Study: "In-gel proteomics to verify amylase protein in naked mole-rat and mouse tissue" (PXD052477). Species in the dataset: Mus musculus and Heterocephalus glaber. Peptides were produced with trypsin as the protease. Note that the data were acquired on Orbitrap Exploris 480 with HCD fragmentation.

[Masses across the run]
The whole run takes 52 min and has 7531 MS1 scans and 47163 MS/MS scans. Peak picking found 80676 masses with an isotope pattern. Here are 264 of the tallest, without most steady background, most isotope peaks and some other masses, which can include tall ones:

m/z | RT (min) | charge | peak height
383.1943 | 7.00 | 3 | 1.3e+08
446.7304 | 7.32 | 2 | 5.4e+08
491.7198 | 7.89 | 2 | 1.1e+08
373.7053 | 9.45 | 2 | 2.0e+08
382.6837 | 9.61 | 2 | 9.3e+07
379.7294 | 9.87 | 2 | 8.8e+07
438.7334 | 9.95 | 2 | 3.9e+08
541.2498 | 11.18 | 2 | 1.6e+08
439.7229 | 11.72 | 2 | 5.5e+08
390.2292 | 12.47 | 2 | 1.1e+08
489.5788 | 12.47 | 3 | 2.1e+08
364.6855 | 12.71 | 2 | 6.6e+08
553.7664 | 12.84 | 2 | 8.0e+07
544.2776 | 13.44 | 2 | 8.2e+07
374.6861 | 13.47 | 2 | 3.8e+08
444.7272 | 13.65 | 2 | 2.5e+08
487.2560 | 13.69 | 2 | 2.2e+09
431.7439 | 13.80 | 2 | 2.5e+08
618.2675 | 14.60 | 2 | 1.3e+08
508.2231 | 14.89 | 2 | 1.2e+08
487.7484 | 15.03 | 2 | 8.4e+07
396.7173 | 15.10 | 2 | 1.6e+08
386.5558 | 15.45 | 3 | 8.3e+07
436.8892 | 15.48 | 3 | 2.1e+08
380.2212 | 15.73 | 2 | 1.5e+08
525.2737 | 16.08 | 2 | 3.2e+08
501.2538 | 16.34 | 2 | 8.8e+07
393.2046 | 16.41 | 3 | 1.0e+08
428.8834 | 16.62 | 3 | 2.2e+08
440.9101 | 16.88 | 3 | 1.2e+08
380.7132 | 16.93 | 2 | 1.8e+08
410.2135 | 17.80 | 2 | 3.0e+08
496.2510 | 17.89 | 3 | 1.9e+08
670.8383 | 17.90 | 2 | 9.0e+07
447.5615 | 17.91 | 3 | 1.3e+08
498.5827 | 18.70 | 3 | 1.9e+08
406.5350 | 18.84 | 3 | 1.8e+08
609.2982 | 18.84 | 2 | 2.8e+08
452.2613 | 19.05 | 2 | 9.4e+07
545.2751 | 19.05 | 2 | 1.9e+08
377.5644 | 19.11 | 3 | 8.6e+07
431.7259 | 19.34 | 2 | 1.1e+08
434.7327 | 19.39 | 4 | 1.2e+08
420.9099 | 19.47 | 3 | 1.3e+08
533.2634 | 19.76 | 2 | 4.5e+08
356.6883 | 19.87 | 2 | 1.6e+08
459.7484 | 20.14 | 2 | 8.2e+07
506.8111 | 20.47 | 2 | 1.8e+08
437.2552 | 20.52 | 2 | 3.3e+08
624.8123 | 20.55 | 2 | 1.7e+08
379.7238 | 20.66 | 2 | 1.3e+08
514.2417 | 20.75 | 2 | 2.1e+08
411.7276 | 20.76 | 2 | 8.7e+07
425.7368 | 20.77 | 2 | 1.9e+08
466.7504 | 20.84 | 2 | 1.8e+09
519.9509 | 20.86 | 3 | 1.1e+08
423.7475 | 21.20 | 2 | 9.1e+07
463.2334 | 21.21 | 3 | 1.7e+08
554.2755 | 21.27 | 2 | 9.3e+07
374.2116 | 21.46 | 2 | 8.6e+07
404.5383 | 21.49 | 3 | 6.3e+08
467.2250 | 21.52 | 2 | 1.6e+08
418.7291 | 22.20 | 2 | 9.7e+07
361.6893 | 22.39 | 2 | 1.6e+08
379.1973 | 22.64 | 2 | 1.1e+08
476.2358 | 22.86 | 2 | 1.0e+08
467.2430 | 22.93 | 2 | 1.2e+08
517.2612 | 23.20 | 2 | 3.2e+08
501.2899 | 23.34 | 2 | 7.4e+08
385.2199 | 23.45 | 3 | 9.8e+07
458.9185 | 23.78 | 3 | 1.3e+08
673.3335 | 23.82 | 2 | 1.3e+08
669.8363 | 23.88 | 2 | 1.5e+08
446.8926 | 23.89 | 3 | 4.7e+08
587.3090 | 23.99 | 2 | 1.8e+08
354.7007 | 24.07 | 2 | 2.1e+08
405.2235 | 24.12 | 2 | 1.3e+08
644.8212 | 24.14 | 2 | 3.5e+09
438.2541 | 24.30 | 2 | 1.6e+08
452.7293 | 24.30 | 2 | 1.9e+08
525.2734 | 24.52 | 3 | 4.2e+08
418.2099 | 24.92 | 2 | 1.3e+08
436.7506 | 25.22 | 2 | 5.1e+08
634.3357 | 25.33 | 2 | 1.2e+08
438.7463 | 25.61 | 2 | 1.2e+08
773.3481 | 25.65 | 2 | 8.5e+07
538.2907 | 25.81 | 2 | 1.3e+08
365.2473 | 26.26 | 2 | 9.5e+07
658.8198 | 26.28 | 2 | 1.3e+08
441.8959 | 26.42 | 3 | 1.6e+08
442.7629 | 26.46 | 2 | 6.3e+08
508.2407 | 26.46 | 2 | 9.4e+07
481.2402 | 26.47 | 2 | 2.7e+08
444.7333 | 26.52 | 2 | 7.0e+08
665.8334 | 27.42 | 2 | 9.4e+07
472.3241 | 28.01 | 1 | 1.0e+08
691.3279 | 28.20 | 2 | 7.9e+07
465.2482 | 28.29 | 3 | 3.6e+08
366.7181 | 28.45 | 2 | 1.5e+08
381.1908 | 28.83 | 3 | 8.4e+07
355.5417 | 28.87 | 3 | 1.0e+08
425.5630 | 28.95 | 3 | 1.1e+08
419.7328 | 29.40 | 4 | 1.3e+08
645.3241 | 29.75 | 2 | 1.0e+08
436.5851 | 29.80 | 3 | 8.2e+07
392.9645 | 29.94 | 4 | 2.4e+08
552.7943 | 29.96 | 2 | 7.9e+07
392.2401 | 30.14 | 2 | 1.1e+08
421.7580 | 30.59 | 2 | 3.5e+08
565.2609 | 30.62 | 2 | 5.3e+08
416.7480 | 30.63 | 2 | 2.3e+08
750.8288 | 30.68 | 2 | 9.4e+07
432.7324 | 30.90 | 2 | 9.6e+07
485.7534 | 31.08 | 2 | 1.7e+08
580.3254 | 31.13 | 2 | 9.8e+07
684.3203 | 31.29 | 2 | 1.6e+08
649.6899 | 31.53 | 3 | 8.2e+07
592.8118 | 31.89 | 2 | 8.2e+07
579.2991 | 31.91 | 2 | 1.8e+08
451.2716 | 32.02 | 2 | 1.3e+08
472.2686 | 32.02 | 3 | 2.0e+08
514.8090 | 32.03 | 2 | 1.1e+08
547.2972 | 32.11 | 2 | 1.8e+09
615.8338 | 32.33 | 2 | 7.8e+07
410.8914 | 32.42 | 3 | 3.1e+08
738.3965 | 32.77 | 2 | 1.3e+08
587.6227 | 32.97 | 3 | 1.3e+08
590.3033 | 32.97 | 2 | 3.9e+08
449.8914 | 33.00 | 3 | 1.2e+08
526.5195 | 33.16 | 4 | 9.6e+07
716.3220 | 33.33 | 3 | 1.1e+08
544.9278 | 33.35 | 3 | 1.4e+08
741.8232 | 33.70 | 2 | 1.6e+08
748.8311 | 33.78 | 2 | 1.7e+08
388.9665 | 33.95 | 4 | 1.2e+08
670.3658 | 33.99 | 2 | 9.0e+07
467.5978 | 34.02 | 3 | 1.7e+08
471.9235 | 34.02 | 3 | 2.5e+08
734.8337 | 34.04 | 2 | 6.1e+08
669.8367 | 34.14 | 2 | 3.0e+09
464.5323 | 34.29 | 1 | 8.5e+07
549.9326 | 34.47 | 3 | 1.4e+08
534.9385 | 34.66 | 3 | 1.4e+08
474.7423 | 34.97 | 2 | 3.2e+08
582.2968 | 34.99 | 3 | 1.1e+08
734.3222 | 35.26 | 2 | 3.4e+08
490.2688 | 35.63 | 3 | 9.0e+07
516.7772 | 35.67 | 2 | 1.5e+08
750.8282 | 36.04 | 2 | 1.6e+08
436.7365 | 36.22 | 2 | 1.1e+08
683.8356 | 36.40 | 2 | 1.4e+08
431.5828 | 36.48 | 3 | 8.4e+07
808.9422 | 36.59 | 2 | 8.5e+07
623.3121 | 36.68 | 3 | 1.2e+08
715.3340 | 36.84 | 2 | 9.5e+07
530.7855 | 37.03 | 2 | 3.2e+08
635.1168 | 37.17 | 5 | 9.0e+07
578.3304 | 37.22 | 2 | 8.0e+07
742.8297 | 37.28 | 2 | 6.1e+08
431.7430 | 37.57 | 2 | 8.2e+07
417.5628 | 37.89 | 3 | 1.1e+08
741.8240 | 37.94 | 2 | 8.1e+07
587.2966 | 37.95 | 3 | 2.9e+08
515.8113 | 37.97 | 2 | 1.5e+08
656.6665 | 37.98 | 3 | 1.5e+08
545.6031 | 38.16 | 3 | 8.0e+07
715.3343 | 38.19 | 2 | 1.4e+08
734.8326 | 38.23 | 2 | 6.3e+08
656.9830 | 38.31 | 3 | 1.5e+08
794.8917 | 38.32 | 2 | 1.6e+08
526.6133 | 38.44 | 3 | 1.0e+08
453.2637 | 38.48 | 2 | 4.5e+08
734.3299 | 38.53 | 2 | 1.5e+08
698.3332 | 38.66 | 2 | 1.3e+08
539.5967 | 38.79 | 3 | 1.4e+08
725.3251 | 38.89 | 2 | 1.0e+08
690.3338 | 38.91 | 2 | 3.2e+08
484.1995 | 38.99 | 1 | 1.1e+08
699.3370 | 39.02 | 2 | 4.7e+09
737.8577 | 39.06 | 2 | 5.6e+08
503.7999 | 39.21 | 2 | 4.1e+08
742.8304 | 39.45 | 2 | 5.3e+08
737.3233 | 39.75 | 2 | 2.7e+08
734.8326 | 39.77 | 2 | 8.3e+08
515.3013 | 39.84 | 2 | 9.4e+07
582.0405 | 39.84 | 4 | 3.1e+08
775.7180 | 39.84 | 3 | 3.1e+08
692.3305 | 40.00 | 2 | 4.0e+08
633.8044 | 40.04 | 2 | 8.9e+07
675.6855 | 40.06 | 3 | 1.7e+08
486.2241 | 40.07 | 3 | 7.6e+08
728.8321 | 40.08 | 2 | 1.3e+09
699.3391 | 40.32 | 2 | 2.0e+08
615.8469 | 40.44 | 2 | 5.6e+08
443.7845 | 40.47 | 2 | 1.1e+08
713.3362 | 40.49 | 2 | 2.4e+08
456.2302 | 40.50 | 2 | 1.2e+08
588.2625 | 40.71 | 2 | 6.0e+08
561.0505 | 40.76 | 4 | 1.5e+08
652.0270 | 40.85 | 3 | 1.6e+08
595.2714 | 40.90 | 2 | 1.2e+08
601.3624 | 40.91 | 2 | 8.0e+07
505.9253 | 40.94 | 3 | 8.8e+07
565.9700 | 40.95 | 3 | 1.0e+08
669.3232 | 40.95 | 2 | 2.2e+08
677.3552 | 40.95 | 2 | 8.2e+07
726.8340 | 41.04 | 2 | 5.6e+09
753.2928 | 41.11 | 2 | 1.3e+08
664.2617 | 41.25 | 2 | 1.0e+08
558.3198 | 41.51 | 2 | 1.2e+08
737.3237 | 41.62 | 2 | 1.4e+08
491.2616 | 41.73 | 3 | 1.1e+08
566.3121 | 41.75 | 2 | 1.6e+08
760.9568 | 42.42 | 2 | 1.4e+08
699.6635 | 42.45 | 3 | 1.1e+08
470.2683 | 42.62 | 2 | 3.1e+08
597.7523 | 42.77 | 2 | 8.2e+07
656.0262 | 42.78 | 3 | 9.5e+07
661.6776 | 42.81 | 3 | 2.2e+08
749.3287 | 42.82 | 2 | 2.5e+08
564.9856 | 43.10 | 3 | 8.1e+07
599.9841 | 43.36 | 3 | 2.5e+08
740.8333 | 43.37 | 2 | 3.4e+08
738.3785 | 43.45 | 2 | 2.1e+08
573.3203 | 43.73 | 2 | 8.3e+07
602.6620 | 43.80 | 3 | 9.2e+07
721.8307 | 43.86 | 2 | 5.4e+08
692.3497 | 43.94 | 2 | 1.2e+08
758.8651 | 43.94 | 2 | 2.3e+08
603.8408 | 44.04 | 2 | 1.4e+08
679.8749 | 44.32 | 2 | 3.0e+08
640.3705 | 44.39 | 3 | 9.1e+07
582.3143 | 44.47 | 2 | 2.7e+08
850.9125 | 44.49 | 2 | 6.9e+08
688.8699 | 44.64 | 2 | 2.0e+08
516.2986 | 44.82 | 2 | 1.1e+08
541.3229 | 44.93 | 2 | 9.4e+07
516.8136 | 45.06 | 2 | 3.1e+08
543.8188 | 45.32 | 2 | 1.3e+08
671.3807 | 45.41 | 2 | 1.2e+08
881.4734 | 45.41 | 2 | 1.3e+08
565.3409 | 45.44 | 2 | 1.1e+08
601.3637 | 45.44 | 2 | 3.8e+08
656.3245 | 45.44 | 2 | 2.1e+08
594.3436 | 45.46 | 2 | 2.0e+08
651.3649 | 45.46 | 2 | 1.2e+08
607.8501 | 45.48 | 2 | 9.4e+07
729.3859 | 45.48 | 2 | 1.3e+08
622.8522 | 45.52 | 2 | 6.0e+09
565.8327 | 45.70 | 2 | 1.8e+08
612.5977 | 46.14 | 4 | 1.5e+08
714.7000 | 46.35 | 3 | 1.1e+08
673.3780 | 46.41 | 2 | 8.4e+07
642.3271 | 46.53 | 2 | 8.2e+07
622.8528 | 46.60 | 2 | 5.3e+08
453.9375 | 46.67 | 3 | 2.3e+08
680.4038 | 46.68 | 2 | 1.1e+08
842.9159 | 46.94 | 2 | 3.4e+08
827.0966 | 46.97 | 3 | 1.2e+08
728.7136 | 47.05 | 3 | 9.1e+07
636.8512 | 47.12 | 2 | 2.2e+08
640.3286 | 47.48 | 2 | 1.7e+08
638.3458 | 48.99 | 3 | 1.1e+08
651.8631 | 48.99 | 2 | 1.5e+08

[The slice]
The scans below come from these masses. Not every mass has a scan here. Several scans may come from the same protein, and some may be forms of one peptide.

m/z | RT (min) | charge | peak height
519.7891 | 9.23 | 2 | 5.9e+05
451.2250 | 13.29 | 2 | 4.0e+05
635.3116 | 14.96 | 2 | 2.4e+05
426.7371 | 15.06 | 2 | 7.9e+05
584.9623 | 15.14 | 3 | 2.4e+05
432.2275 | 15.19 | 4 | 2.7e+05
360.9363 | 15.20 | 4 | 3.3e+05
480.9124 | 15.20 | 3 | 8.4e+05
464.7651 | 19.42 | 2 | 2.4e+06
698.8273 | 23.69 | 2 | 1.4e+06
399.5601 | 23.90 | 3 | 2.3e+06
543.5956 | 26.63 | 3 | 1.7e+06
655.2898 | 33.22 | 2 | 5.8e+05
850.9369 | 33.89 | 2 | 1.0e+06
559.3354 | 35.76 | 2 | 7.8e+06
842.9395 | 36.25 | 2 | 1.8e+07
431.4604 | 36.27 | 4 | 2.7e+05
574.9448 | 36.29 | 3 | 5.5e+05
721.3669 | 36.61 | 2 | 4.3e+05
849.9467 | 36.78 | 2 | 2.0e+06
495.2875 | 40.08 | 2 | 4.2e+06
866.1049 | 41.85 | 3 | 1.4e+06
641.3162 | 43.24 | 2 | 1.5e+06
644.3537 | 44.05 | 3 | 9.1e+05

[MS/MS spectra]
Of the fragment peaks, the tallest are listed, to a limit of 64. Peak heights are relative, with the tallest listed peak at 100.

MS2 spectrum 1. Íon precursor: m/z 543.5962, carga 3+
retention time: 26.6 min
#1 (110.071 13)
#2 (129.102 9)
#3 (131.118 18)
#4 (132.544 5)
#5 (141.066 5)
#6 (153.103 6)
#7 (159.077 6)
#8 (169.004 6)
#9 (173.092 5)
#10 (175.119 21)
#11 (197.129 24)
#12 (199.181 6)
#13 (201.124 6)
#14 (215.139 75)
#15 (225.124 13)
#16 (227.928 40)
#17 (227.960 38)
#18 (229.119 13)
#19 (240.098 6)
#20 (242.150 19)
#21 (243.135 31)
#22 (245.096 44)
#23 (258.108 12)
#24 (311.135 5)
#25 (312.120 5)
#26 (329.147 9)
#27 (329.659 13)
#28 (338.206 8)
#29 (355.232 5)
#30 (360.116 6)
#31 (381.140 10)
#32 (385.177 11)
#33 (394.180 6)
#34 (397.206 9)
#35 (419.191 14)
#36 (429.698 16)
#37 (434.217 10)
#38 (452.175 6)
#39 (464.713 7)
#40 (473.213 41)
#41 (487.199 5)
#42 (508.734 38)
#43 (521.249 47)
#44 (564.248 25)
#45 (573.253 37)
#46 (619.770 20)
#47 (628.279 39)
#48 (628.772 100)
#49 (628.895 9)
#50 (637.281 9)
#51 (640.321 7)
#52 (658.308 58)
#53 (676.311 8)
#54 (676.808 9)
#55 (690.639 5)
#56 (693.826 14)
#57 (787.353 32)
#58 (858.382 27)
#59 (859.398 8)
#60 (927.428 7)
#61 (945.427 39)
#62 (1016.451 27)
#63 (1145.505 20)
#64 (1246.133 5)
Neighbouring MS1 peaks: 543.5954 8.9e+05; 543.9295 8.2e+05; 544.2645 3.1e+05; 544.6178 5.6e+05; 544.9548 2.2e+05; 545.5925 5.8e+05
Ions assigned: y1 +R (175.119), y3 +C[Carbamidomethyl]V (434.217), y4 +S (521.249), y5 +H (658.308), y5^2+ (329.659), y6 +E (787.353), y6^2+ (394.180), y7 +A (858.382), y7^2+ (429.698), y8 +S (945.427), y8^2+ (473.213), y9 +A (1016.451), y9^2+ (508.734), y10 +E (1145.505), y10^2+ (573.253), y11^2+ +Q (637.281), y12^2+ +L (693.826), b2 +EL (243.135), y6-H2O^2+ (385.177), y10-H2O^2+ (564.248), y11-H2O^2+ (628.279), y11-NH3^2+ (628.772), b2-H2O (225.124), b3-H2O (338.206), a2 (215.139), internal AS-H2O (141.066), internal AS (159.077), internal QE-H2O (240.098), internal LQ (242.150), internal QE (258.108), internal QEA-H2O (311.135), internal QEA (329.147), internal LLQ (355.232), imm. H (110.071)
Assignment: ELLQEASAEHSC[Carbamidomethyl]VR (0.99)

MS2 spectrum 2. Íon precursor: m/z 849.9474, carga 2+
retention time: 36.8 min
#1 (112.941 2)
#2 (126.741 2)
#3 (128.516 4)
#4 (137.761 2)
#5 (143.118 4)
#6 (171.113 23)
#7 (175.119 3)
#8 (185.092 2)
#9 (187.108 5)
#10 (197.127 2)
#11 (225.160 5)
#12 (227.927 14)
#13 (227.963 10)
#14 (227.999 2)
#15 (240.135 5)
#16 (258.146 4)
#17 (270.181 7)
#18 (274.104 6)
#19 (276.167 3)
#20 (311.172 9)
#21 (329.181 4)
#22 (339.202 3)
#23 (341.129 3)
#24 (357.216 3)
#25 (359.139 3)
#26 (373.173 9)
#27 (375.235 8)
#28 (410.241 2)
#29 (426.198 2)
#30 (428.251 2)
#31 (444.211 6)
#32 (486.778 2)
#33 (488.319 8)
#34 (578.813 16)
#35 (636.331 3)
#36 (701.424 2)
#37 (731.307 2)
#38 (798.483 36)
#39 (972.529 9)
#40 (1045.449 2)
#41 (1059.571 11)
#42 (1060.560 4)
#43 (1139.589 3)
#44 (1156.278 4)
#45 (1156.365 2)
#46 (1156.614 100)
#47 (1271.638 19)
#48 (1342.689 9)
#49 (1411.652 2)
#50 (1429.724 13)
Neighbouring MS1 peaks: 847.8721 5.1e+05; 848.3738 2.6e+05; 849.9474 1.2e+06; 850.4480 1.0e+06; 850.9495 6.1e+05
Ions assigned: y1 +R (175.119), y2 +T (276.167), y3 +V (375.235), y4 +I (488.319), y6 +NV (701.424), y7 +P (798.483), y8 +C[Propionamide] (972.529), y9 +S (1059.571), y10 +P (1156.614), y10^2+ (578.813), y11 +D (1271.638), y11^2+ (636.331), y12 +A (1342.689), y13 +S (1429.724), b2 +VA (171.113), b3 +V (270.181), b4 +S (357.216), b5 +A (428.251), y10-NH3 (1139.589), b4-H2O (339.202), b5-H2O (410.241), a2 (143.118), internal PS (185.092), internal VS (187.108), internal AVS-H2O (240.135), internal AVS (258.146), internal SAD (274.104), internal PNV (311.172), internal AVSA (329.181), internal PSC[Propionamide]-H2O (341.129), internal PSC[Propionamide] (359.139), internal VSAD (373.173)
Assignment: VAVSADPSC[Propionamide]PNVIVTR (0.90)

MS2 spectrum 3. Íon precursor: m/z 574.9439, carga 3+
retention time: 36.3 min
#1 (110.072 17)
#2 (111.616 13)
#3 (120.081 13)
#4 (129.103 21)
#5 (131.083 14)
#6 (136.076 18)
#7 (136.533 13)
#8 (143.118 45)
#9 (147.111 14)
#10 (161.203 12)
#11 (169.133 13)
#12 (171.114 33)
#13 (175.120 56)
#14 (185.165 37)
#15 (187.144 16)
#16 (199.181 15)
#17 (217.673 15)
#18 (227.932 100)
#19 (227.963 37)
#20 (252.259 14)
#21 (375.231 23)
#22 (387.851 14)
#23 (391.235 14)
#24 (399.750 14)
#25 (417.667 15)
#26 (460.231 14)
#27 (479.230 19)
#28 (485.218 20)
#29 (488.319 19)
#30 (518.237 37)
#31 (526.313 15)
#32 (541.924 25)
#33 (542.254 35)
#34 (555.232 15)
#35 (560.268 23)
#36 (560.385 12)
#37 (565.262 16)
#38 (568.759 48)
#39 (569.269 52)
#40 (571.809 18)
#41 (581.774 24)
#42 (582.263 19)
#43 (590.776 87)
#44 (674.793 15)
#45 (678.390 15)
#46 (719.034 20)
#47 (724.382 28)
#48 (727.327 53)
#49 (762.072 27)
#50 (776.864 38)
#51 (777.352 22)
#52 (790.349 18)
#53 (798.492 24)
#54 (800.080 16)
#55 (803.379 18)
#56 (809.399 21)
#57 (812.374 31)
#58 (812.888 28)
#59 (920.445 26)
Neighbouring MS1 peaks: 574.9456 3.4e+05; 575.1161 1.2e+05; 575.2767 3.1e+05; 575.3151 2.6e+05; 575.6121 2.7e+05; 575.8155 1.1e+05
Against scan 2, this peptide measures about 23.93 Da heavier. The peaks in common include scan 2's b2, y1, y3, y4 and y7.
Ions assigned: y1 +R (175.120), y3 +VT (375.231), y4 +I (488.319), y7 +PNV (798.492), y7^2+ (399.750), y10^2+ +PSC[Carbamidomethyl] (571.809), y13^2+ +SAD[Cation:Ca] (727.327), y13^3+ (485.218), y14^2+ +V (776.864), y15^2+ +A (812.374), y15^3+ (541.924), b2 +VA (171.114), y7-NH3^2+ (391.235), y12-H2O^2+ (674.793), y15-H2O^2+ (803.379), a2 (143.118), precursor-NH3^3+ (569.269), y15^3+ 13C (542.254)
Assignment: VAVSADPSC[Carbamidomethyl]PNVIVTR with a calcium ion in place of two protons (+37.947 Da); the site is not settled (0.90)

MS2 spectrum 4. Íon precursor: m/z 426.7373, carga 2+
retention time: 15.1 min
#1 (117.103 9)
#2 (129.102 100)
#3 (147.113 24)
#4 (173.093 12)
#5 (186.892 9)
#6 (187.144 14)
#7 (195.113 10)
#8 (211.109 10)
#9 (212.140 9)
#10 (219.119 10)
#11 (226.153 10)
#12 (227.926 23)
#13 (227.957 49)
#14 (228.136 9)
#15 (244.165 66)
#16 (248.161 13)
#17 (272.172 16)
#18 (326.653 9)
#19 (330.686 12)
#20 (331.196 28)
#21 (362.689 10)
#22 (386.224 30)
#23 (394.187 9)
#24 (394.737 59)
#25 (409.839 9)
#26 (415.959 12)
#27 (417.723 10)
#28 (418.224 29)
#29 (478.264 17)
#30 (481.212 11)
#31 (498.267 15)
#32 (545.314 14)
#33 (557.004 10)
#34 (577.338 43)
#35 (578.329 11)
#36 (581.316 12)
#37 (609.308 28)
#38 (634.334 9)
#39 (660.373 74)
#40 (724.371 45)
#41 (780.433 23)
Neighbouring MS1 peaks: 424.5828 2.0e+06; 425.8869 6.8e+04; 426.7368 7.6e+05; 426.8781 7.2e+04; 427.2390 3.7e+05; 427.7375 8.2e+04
Ions assigned: y1 +K (147.113), y2 +P (244.165), y3 +S (331.196), y4 +F (478.264), y5 +V (577.338), y6 +M[Oxidation] (724.371), y6^2+ (362.689), b5 (609.308), y1-H2O (129.102), y2-H2O (226.153), y6-CH4SO (660.373), b2-CH4SO (212.140), a5 (581.316), precursor-CH4SO^2+ (394.737), precursor-NH3^2+ (418.224), internal M[Oxidation]VFS (481.212)
Assignment: KM[Oxidation]VFSPK (0.99)

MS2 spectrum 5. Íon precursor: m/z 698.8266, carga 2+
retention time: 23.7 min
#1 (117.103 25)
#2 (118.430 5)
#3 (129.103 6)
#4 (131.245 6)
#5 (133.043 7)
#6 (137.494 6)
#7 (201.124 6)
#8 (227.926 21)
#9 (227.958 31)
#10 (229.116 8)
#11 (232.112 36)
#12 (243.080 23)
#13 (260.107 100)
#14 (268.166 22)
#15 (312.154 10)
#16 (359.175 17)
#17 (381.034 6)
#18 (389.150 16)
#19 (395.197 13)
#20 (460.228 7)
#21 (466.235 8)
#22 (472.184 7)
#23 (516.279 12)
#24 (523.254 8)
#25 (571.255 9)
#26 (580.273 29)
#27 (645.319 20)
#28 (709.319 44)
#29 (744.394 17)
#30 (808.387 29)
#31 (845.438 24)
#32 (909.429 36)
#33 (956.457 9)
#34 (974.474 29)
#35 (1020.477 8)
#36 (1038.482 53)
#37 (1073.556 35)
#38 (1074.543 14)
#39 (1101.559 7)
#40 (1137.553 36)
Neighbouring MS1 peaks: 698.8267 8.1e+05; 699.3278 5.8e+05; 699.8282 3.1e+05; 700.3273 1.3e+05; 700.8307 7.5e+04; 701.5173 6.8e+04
Ions assigned: y3 +M[Oxidation]TK (395.197), y4 +A (466.235), y5 +G (523.254), y6 +G (580.273), y7 +E (709.319), y8 +V (808.387), y9 +T (909.429), y10 +E (1038.482), y11 +V (1137.553), b2 +VC[Carbamidomethyl] (260.107), b3 +V (359.175), y1-H2O (129.103), y6-CH4SO (516.279), y7-CH4SO (645.319), y8-CH4SO (744.394), y9-CH4SO (845.438), y10-CH4SO (974.474), y10-H2O (1020.477), y11-CH4SO (1073.556), b5-H2O (571.255), a2 (232.112), internal TV (201.124), internal C[Carbamidomethyl]VE (389.150), imm. C(cam) (133.043)
Assignment: VC[Carbamidomethyl]VETVEGGAM[Oxidation]TK (0.99)

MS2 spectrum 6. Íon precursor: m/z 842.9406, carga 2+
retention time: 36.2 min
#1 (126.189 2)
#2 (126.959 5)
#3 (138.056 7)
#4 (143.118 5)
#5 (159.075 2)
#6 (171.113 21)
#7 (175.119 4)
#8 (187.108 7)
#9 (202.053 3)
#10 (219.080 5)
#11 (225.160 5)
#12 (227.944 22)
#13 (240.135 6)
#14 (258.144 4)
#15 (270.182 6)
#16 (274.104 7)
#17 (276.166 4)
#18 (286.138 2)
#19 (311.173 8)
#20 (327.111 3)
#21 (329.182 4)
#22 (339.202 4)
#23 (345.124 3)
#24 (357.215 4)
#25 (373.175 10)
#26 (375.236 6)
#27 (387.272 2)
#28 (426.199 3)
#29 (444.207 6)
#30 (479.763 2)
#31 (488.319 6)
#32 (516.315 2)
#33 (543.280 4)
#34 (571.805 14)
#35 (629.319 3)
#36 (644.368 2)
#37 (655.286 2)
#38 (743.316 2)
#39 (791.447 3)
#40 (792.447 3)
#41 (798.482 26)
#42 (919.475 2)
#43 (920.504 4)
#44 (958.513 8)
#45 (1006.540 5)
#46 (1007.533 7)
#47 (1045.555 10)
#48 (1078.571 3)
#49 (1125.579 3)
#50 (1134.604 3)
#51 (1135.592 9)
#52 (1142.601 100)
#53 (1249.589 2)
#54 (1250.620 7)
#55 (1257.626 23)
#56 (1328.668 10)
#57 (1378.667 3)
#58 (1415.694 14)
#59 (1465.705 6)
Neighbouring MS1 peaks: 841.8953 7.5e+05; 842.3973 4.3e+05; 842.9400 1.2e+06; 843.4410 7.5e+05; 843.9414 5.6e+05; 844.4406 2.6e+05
Relative to scan 2, the neutral mass is about 14.01 Da lighter. The peaks in common include scan 2's b2, b3, b4, y1, y2, y3, y4 and y7. Shifted by that mass, divided by the ion's charge: scan 2's y8 to 958.513, y9 to 1045.555, y10 to 1142.601, y10^2+ to 571.805, y11 to 1257.626.
Ions assigned: y1 +R (175.119), y2 +T (276.166), y3 +V (375.236), y4 +I (488.319), y7 +PNV (798.482), y8 +C[Carbamidomethyl] (958.513), y8^2+ (479.763), y9 +S (1045.555), y10 +P (1142.601), y10^2+ (571.805), y11 +D (1257.626), y11^2+ (629.319), y12 +A (1328.668), y13 +S (1415.694), b2 +VA (171.113), b3 +V (270.182), b4 +S (357.215), b6 +AD (543.280), y10-NH3 (1125.579), b4-H2O (339.202), a2 (143.118), internal SA (159.075), internal VS (187.108), internal AVS-H2O (240.135), internal AVS (258.144), internal SAD (274.104), internal PNV (311.173), internal PSC[Carbamidomethyl]-H2O (327.111), internal AVSA (329.182), internal PSC[Carbamidomethyl] (345.124), internal VSAD (373.175), internal PSC[Carbamidomethyl]PNV (655.286)
Assignment: VAVSADPSC[Carbamidomethyl]PNVIVTR (0.99)

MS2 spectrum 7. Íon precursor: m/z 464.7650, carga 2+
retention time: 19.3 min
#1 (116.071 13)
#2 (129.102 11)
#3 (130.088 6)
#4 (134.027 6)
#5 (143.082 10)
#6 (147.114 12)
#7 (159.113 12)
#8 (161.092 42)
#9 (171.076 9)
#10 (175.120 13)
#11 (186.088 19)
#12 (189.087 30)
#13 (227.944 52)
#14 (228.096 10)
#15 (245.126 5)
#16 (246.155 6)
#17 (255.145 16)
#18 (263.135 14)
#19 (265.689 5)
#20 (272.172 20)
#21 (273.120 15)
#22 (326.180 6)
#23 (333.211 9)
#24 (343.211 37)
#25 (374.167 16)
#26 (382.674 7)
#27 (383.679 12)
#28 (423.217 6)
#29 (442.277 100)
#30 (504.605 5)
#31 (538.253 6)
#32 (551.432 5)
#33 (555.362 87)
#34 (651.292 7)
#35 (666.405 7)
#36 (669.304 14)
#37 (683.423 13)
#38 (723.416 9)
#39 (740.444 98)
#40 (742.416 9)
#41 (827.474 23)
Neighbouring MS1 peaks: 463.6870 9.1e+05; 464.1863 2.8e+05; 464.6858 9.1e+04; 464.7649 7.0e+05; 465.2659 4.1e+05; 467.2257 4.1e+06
Ions assigned: y1 +R (175.120), y2 +P (272.172), y3 +A (343.211), y4 +V (442.277), y5 +I (555.362), y6 +Q (683.423), y7 +G (740.444), y8 +S (827.474), b2 +TS (189.087), b4 +GQ (374.167), y2-NH3 (255.145), y3-NH3 (326.180), y7-NH3 (723.416), b2-H2O (171.076), b3-H2O (228.096), a2 (161.092), internal GQ (186.088), internal SGQ (273.120)
Assignment: TSGQIVAPR (0.99)

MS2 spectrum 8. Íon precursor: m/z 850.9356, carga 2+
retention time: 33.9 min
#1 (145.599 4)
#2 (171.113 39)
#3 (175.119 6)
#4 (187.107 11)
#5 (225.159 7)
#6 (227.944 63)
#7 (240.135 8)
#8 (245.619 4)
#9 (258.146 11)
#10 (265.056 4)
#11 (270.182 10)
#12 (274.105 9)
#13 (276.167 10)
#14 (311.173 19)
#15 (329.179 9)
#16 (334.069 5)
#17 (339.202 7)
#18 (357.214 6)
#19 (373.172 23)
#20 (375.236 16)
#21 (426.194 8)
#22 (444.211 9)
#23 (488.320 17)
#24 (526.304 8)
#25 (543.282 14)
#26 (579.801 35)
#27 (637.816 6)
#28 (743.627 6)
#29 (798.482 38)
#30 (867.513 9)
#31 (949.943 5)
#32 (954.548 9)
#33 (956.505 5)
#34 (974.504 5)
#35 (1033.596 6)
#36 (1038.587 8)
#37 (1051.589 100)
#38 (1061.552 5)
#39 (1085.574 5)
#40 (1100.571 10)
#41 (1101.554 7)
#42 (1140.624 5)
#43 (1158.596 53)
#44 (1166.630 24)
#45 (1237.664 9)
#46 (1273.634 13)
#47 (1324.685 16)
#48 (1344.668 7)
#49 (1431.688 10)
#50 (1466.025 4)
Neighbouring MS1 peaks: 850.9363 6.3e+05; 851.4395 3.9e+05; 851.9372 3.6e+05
Compared with scan 6, the neutral mass is about 15.99 Da heavier. Shared peaks include that scan's b3, b4, b6, y1, y2, y3, y4 and y7. Moved by the same mass, divided by the ion's charge: scan 6's y10 to 1158.596, y10^2+ to 579.801, y11 to 1273.634, y12 to 1344.668, y13 to 1431.688.
Ions assigned: y1 +R (175.119), y2 +T (276.167), y3 +V (375.236), y4 +I (488.320), y7 +PNV (798.482), y10 +P[Oxidation]SC[Carbamidomethyl] (1158.596), y10^2+ (579.801), y11 +D (1273.634), y12 +A (1344.668), y13 +S (1431.688), b2 +VA (171.113), b3 +V (270.182), b4 +S (357.214), b6 +AD (543.282), b4-H2O (339.202), internal AVS-H2O (240.135), internal AVS (258.146), internal SAD (274.105), internal PNV (311.173), internal VSAD (373.172)
Assignment: VAVSADP[Oxidation]SC[Carbamidomethyl]PNVIVTR (0.60); alternatively VAVSADPSC[Carbamidomethyl]P[Oxidation]NVIVTR (0.05)
The fragments leave the site open.

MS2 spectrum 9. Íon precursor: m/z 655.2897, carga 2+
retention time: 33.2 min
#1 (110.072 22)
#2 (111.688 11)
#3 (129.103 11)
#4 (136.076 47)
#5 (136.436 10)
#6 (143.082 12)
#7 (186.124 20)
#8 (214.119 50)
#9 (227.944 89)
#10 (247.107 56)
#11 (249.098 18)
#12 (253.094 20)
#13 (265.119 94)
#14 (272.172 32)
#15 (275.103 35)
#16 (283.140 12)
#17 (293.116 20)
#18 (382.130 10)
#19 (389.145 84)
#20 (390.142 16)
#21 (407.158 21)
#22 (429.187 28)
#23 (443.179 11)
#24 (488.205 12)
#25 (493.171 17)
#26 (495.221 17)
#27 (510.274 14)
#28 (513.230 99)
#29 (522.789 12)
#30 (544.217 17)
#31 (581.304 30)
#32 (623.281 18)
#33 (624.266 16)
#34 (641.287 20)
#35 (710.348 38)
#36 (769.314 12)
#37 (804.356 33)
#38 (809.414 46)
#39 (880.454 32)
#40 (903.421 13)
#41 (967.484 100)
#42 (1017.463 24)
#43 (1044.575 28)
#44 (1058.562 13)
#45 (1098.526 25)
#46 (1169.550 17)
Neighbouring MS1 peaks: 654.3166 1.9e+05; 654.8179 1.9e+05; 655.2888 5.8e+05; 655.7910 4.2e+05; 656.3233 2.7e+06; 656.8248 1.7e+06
Ions assigned: y4 (513.230), y5 +Q (641.287), y6 +Y (804.356), y7 +V (903.421), y8 +N (1017.463), b2 +EY (293.116), b3 +N (407.158), y4-H2O (495.221), y5-H2O (623.281), y5-NH3 (624.266), b2-H2O (275.103), b3-H2O (389.145), b4-H2O (488.205), a2 (265.119), internal NV-CO (186.124), internal NV (214.119), internal HD (253.094), internal YQH (429.187), internal YQHD (544.217), imm. H (110.072), imm. Y (136.076)
Assignment: EYNVYQHDEL (0.99)

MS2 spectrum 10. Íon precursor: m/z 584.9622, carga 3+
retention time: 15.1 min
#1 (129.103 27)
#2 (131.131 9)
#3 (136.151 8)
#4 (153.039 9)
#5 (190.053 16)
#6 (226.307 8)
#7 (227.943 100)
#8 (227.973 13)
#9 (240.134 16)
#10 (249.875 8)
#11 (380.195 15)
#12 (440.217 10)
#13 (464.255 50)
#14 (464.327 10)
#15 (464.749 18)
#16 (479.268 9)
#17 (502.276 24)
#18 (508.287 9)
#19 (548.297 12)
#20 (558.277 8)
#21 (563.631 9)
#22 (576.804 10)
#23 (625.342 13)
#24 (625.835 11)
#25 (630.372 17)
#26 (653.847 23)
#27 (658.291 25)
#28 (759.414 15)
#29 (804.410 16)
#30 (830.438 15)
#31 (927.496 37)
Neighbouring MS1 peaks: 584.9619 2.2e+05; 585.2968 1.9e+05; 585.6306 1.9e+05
Ions assigned: y5 (502.276), y6 +K (630.372), y7 +E (759.414), y8 +A (830.438), y9 +P (927.496), y9^2+ (464.255), y11^2+ +PA (548.297), y12^2+ +G (576.804), y13^2+ +P (625.342), y14^2+ +G (653.847), b1 +[Acetyl]-M[Oxidation] (190.053), b6 (658.291), b4-CH4SO (440.217), precursor-CH4SO^3+ (563.631), internal APA (240.134)
Assignment: [Acetyl]-M[Oxidation]EKGPGPAPAEKAQGAR (0.99)

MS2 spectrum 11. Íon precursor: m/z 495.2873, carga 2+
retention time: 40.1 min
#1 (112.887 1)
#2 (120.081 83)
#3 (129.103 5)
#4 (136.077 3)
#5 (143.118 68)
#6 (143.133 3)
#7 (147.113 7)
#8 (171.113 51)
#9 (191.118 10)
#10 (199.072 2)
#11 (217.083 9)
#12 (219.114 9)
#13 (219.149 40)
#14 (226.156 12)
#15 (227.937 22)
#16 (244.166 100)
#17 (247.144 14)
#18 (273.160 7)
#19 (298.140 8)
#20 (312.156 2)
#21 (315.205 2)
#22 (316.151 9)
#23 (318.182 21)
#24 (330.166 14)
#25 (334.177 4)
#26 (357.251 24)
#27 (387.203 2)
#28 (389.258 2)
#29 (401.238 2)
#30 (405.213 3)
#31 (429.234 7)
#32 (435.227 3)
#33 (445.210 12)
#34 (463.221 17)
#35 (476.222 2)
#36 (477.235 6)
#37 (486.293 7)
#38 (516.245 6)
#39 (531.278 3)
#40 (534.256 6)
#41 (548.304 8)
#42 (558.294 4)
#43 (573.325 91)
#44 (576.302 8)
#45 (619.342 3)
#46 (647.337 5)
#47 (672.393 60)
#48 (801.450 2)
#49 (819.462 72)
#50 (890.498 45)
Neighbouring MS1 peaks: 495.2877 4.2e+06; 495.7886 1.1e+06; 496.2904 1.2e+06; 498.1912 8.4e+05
Ions assigned: y1 +K (147.113), y2 +P (244.166), y3 +L (357.251), y4 +E (486.293), y5 +S (573.325), y6 +V (672.393), y7 +F (819.462), y8 +A (890.498), b2 +VA (171.113), b3 +F (318.182), y1-H2O (129.103), y2-H2O (226.156), y7-H2O (801.450), a2 (143.118), internal AF-CO (191.118), internal SE-H2O (199.072), internal SE (217.083), internal AF (219.114), internal FV-CO (219.149), internal FV (247.144), internal VSE-H2O (298.140), internal SEL-H2O (312.156), internal VSE (316.151), internal SEL (330.166), internal FVS (334.177), internal AFVS (405.213), internal VSEL (429.234), internal FVSE (463.221), imm. F (120.081)
Assignment: VAFVSELPK (0.99)

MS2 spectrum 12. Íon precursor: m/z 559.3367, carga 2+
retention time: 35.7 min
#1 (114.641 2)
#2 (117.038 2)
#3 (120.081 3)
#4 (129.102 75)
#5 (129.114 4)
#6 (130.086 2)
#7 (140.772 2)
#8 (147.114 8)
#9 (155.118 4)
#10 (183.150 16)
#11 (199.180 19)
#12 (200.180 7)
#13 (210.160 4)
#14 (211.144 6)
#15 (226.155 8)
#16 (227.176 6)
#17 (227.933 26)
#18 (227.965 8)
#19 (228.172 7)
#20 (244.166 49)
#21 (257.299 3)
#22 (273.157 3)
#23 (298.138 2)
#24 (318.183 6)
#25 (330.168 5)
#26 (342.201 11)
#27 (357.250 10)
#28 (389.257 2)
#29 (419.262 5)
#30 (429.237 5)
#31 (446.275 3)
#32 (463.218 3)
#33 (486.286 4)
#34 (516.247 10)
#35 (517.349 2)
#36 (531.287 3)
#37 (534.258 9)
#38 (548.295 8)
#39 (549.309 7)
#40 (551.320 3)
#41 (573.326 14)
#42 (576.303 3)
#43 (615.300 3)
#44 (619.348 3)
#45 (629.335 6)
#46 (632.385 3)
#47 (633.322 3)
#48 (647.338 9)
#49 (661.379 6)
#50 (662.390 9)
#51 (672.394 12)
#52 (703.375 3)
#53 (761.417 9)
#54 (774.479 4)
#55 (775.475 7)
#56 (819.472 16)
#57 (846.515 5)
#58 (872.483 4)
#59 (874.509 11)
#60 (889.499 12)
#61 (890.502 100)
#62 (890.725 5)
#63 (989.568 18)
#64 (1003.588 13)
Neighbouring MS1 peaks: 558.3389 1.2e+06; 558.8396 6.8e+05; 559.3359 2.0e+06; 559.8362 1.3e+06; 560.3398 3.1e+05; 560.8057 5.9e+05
Against scan 11, this peptide measures about 128.10 Da heavier. The peaks in common include scan 11's y1, y2, y3, y4, y5, y6, y7 and y8. Moved by the same mass: that scan's b3 to 446.275 (b4 here).
Ions assigned: y1 +K (147.114), y2 +P (244.166), y3 +L (357.250), y4 +E (486.286), y5 +S (573.326), y6 +V (672.394), y7 +F (819.472), y8 +A (890.502), y9 +V (989.568), b2 +KV (228.172), b4 +AF (446.275), b6 +VS (632.385), b7 +E (761.417), b8 +L (874.509), y1-H2O (129.102), y1-NH3 (130.086), y2-H2O (226.155), y8-H2O (872.483), b2-H2O (210.160), b2-NH3 (211.144), b8-NH3^2+ (429.237), a8 (846.515), internal VAF (318.183), internal SEL (330.168), internal FVSE (463.218), imm. F (120.081)
Assignment: KVAFVSELPK (0.99)

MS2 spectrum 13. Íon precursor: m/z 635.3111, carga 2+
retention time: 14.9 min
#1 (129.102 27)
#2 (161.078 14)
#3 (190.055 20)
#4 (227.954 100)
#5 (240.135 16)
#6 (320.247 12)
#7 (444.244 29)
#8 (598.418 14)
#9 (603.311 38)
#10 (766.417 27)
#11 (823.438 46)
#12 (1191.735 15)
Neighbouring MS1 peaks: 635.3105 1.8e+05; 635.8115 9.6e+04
Ions assigned: y4 (444.244), y8 (766.417), y9 +G (823.438), b1 +[Acetyl]-M[Oxidation] (190.055), y1-H2O (129.102), precursor-CH4SO^2+ (603.311), internal APA (240.135)
Assignment: [Acetyl]-M[Oxidation]EKGPGPAPAEK (0.90)

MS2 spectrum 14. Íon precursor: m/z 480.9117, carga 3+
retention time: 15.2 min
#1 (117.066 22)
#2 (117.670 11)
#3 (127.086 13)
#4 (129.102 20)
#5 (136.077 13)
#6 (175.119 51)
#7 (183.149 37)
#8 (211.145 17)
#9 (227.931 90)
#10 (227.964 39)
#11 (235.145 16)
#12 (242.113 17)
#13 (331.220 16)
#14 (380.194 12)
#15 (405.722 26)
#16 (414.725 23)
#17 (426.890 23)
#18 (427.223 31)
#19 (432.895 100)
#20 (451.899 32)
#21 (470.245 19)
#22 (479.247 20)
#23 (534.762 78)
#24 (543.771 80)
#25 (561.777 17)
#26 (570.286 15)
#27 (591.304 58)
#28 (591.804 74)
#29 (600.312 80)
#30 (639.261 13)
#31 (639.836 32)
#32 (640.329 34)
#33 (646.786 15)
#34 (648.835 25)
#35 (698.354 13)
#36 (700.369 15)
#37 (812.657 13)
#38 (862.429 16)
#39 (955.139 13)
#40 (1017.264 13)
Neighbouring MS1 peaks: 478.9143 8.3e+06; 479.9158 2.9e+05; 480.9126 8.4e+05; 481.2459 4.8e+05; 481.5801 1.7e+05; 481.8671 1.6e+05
Ions assigned: y1 +R (175.119), y2 +R (331.220), y6^2+ (414.725), y7^2+ +E (479.247), y8^2+ +E (543.771), y9^2+ +L (600.312), y10^2+ +P (648.835), y10^3+ (432.895), y11^3+ +G (451.899), b3 +SGP (242.113), y6-H2O^2+ (405.722), y7-H2O^2+ (470.245), y8-H2O^2+ (534.762), y9-H2O^2+ (591.304), y9-NH3^2+ (591.804), y10-H2O^2+ (639.836), y10-NH3^2+ (640.329), a2 (117.066), internal PL-CO (183.149), internal PL (211.145)
Assignment: SGPLEEPERDRR (0.99)

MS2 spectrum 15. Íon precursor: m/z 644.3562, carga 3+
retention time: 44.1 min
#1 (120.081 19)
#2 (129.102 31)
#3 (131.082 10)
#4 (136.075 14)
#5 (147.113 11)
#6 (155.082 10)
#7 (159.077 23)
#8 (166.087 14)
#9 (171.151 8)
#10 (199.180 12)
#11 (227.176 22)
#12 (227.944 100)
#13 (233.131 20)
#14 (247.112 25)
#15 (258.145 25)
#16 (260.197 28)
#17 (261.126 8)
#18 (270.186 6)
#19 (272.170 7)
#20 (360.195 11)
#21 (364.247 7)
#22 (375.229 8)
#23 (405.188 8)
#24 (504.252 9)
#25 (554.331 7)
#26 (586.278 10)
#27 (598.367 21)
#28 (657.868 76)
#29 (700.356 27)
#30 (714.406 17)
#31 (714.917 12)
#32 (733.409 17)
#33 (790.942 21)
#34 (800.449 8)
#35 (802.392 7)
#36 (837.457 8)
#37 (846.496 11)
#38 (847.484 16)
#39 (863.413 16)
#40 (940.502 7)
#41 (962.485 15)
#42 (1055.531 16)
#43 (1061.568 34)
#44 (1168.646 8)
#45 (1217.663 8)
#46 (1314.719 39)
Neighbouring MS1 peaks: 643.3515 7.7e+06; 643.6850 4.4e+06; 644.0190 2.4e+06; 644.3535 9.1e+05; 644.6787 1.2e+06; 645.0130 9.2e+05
Ions assigned: y1 +K (147.113), y2 +L (260.197), y3 +D (375.229), y6 +TEK (733.409), y7 +L (846.496), y9 +SQ (1061.568), y11 +GV (1217.663), y12 +P (1314.719), y12^2+ (657.868), y13^2+ +I (714.406), y15^2+ +VM[Oxidation] (837.457), b2 +TG (159.077), b3 +V (258.145), b5 +VM[Oxidation] (504.252), y1-H2O (129.102), a2 (131.082), internal VM[Oxidation]I (360.195)
Assignment: TGVVM[Oxidation]IPGVSQLTEKDLK (0.99)

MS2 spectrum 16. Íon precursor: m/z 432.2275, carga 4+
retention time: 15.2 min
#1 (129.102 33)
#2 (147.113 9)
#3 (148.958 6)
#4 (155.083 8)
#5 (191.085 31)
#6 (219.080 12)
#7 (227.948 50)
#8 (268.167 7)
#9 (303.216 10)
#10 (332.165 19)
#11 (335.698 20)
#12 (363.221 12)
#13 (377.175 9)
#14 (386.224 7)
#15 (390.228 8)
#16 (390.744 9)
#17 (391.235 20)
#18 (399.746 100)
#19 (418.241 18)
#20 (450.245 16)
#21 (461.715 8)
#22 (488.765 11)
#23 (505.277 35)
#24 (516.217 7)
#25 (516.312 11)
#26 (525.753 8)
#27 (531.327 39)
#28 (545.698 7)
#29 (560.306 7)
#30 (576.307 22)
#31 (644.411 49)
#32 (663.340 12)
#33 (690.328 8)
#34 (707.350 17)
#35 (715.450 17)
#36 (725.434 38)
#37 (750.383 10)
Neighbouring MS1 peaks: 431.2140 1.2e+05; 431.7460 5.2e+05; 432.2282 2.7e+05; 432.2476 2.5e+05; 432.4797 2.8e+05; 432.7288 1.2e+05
Ions assigned: y1 +K (147.113), y2 +R (303.216), y3 +D (418.241), y4 +S (505.277), y5 +A (576.307), y6 +S (663.340), y7 +S (750.383), y9^2+ +GD (461.715), y11^2+ +GA (525.753), y14^2+ +HLL (707.350), b4 (450.245), b10^2+ (488.765), y1-H2O (129.102)
Assignment: KSPHLLGAGDSSASDRK (0.99)

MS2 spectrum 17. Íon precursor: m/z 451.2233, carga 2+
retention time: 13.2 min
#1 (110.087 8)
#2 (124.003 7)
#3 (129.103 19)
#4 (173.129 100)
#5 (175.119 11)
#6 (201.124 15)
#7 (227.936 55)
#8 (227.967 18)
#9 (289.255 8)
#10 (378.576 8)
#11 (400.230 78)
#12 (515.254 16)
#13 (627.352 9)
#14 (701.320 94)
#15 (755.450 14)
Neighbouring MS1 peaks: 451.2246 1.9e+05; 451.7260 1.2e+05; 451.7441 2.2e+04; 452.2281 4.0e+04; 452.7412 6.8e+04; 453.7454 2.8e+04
Ions assigned: y1 +R (175.119), y3 +PQ (400.230), y4 +D (515.254), y6 +GE (701.320), b2 +SL (201.124), a2 (173.129)
Assignment: SLGEDPQR (0.98)

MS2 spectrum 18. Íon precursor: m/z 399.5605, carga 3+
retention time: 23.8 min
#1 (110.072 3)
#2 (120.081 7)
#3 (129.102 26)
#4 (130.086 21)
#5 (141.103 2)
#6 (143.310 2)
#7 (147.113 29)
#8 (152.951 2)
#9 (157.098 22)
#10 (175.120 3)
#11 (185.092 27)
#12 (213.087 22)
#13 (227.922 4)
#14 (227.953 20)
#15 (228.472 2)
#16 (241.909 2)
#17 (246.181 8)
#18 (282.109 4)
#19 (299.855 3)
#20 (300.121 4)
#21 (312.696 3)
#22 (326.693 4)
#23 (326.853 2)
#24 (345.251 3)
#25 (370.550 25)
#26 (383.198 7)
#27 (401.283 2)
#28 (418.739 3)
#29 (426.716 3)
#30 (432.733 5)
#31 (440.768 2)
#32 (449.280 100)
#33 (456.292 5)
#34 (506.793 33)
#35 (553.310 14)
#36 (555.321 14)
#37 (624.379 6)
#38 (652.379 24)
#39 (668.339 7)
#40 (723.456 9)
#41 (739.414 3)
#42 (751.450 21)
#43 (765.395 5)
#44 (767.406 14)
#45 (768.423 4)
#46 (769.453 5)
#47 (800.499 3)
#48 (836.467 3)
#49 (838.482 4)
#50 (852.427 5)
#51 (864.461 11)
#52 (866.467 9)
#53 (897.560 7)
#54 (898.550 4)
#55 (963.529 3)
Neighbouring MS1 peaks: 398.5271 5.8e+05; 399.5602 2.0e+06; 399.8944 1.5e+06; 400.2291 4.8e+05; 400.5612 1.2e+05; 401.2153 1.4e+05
Ions assigned: y1 +K (147.113), y2 +V (246.181), y3 +V (345.251), y7 (800.499), y8 +P (897.560), y8^2+ (449.280), y8^3+ (299.855), y9^2+ +D (506.793), y10^2+ +P (555.321), y10^3+ (370.550), b2 +SP (185.092), b3 +D (300.121), b8 (852.427), b8^2+ (426.716), y1-H2O (129.102), y1-NH3 (130.086), y8-NH3^2+ (440.768), b3-H2O (282.109), a2 (157.098), internal PD (213.087), internal PIRGE (553.310), internal PIRGEV (652.379)
Assignment: SPDPIRGEVVK (0.99)

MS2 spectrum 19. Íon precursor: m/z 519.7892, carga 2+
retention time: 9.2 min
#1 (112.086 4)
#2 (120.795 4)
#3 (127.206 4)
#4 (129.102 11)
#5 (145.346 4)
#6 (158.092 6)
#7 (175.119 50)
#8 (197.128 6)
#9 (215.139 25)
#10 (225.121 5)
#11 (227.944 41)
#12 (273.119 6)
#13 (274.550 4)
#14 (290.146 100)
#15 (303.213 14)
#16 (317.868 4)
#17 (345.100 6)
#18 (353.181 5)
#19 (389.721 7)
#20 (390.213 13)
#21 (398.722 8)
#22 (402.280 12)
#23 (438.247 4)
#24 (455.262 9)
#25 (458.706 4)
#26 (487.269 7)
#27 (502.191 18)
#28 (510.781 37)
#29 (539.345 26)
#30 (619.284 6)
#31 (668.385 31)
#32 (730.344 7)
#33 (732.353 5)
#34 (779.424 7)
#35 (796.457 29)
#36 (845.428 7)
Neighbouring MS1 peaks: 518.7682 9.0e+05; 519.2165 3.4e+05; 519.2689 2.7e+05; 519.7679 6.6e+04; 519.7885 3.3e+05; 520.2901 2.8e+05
Ions assigned: y1 +R (175.119), y2 +K (303.213), y3 +V (402.280), y4 +H (539.345), y5 +E (668.385), y6 +Q (796.457), y6^2+ (398.722), y7^2+ +L (455.262), y1-NH3 (158.092), y6-NH3 (779.424), y6-H2O^2+ (389.721), y6-NH3^2+ (390.213), b2-H2O (225.121), b3-H2O (353.181), b5-H2O (619.284), a2 (215.139), precursor-H2O^2+ (510.781), imm. R-NH3 (112.086)
Assignment: ELQEHVKR (0.99)

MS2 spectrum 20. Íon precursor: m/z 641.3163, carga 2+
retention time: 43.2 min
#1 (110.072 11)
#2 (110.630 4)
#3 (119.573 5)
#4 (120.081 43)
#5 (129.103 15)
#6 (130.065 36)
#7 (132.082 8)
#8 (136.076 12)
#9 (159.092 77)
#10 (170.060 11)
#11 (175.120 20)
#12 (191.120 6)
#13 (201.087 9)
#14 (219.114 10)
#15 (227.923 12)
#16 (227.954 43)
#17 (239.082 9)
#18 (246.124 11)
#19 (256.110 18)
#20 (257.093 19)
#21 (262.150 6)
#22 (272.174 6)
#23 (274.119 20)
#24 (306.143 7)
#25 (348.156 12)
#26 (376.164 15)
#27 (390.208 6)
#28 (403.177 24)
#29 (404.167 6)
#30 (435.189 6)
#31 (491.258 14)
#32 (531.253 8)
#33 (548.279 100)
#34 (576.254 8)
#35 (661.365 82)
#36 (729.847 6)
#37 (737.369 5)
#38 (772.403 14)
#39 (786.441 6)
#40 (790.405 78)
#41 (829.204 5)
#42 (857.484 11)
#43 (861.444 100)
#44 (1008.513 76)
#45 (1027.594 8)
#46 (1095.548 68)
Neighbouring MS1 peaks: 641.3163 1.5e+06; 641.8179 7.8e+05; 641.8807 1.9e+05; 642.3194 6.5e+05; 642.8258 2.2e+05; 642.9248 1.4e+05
Ions assigned: y1 +R (175.120), y2 +S (262.150), y3 +Q (390.208), y4 +T (491.258), y5 +G (548.279), y6 +L (661.365), y7 +E (790.405), y8 +A (861.444), y9 +F (1008.513), y10 +S (1095.548), b2 +WS (274.119), y5-NH3 (531.253), y7-H2O (772.403), b2-H2O (256.110), b3-H2O (403.177), a2 (246.124), internal FA-CO (191.120), internal AE (201.087), internal FA (219.114), internal SFA (306.143), internal FAE (348.156), internal SFAE (435.189), imm. F (120.081), imm. W (159.092)
Assignment: WSFAELGTQSR (0.99)

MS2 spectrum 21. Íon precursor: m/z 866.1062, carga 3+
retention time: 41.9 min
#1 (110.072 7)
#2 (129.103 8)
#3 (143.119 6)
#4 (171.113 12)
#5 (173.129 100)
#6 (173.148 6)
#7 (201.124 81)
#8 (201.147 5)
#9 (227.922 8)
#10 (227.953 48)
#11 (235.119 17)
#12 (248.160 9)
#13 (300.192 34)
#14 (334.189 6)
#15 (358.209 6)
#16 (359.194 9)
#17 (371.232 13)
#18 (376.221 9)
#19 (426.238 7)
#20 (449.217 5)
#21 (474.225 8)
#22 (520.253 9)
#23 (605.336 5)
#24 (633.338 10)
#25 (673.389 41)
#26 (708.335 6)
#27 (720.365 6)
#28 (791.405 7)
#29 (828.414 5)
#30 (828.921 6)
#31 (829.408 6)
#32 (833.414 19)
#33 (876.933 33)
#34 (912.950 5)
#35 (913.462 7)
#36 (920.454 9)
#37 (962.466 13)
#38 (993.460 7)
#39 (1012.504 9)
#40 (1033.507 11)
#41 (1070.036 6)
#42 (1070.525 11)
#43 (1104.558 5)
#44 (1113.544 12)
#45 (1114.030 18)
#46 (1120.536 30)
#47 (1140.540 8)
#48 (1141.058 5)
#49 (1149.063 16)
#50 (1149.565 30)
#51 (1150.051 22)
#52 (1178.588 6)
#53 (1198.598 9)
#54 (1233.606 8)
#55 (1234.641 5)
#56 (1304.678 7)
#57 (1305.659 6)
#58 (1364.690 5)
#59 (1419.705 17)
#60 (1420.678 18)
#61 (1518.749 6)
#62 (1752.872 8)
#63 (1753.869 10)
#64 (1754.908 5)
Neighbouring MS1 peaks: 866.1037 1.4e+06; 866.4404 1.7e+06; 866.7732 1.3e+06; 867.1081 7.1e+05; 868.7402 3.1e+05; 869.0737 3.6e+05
Ions assigned: y2 +TK (248.160), y3 +Q (376.221), y6 +PSL (673.389), y7 +C[Carbamidomethyl] (833.414), y8 +E (962.466), y9 +A (1033.507), y10 +S (1120.536), y11 +I (1233.606), y13 +DA (1419.705), y14 +V (1518.749), y15^2+ +H (828.414), y16 +P (1752.872), y16^2+ (876.933), y19^2+ +SLA (1012.504), y20^2+ +D (1070.036), y21^2+ +S (1113.544), y22^2+ +A (1149.063), y23^2+ +V (1198.598), b2 +SI (201.124), b3 +V (300.192), b4 +A (371.232), y1-H2O (129.103), y3-H2O (358.209), y3-NH3 (359.194), y22-NH3^2+ (1140.540), a2 (173.129), internal VA-CO (143.119), internal VA (171.113), internal PH (235.119), internal PHV (334.189), internal PSLQ (426.238), internal PHVD (449.217), internal PHVDA (520.253), internal PHVDAI (633.338), imm. H (110.072), y15^2+ 13C (828.921), y22^2+ 13C (1149.565), y16 13C (1753.869)
Assignment: SIVASDSLAPHVDAISAEC[Carbamidomethyl]PSLQTK (0.99)

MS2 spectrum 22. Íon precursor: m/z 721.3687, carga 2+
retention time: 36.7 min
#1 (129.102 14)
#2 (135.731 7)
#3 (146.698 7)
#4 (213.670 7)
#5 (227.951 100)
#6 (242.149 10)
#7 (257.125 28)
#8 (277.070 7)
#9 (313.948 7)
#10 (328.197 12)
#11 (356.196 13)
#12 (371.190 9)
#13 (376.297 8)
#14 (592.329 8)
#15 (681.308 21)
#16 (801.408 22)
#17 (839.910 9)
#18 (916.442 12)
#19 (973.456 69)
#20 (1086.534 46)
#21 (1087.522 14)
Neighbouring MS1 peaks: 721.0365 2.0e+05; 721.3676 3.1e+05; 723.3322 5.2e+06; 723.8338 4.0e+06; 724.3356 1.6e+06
Ions assigned: y7 (801.408), y8 +D (916.442), y9 +G (973.456), y10 +L (1086.534), b3 +AAN (257.125), b4 +V (356.196), internal LQ (242.149)
Assignment: AANVLGDAC[Carbamidomethyl]GLQPR (0.90)

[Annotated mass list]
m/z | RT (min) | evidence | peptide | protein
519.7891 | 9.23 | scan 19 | ELQEHVKR | Acsm5
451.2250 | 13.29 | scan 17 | SLGEDPQR | Gch1
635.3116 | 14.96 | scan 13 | [Acetyl]-M[Oxidation]EKGPGPAPAEK | Gch1
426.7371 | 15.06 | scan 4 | KM[Oxidation]VFSPK | IDH2
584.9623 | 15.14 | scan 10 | [Acetyl]-M[Oxidation]EKGPGPAPAEKAQGAR | Gch1
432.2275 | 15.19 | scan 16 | KSPHLLGAGDSSASDRK | Ccdc9
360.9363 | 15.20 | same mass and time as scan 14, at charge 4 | SGPLEEPERDRR | Ccdc9
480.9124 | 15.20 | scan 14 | SGPLEEPERDRR | Ccdc9
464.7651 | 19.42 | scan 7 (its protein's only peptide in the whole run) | TSGQIVAPR | Itpa (rests on one peptide)
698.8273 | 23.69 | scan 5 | VC[Carbamidomethyl]VETVEGGAM[Oxidation]TK | IDH2
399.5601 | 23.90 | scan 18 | SPDPIRGEVVK | Acsm5 (or a close relative)
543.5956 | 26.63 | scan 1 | ELLQEASAEHSC[Carbamidomethyl]VR | Acsm5
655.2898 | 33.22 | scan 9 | EYNVYQHDEL | peptidylprolyl isomerase (G5B0U3)
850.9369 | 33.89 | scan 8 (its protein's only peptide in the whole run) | VAVSADP[Oxidation]SC[Carbamidomethyl]PNVIVTR (uncertain) | Arhgdia, if the peptide is right (rests on one peptide)
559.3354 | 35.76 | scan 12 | KVAFVSELPK | Acsm5
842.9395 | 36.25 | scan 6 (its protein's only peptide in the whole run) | VAVSADPSC[Carbamidomethyl]PNVIVTR | Arhgdia (rests on one peptide)
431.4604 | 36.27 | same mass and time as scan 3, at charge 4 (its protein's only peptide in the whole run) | VAVSADPSC[Carbamidomethyl]PNVIVTR + a calcium ion in place of two protons (+37.947 Da) (site open) | Arhgdia (rests on one peptide)
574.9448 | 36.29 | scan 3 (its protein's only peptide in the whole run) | VAVSADPSC[Carbamidomethyl]PNVIVTR plus a calcium ion in place of two protons (+37.947 Da), site not determined | Arhgdia (rests on one peptide)
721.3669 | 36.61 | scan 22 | AANVLGDAC[Carbamidomethyl]GLQPR | Acsm5
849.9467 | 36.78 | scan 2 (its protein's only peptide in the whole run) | VAVSADPSC[Propionamide]PNVIVTR | Arhgdia (rests on one peptide)
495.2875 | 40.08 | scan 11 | VAFVSELPK | Acsm5
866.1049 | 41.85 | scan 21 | SIVASDSLAPHVDAISAEC[Carbamidomethyl]PSLQTK | Acsm5
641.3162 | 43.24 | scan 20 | WSFAELGTQSR | Acsm5
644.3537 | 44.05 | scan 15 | TGVVM[Oxidation]IPGVSQLTEKDLK | Acsm5

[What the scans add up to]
- Scans 1, 11, 12, 15, 18, 19, 20, 21 and 22: 9 peptides of medium-chain acyl-CoA ligase (Acsm5, A0AAX6R010, Heterocephalus glaber). These scans cover residues 90-100, 102-115, 138-155, 165-189, 205-218, 505-515, 535-542 and 552-561 of its 579 residues. 1 of the peptides could also come from a close relative.
- Scans 4 and 5: 2 peptides of Isocitrate dehydrogenase [NADP] (IDH2, A0A0N8EUR8, Heterocephalus glaber). These scans cover residues 193-199 and 401-413 of its 452 residues.
- Scans 10, 13 and 17: 3 peptides of GTP cyclohydrolase 1 (Gch1, A0AAX6NRT2, Heterocephalus glaber). These scans cover residues 1-17 and 62-69 of its 268 residues.
- Scans 14 and 16: 2 peptides of Coiled-coil domain-containing protein 9 isoform X1 (Ccdc9, A0AAX6RXD7, Heterocephalus glaber). These scans cover residues 134-150 and 200-211 of its 585 residues.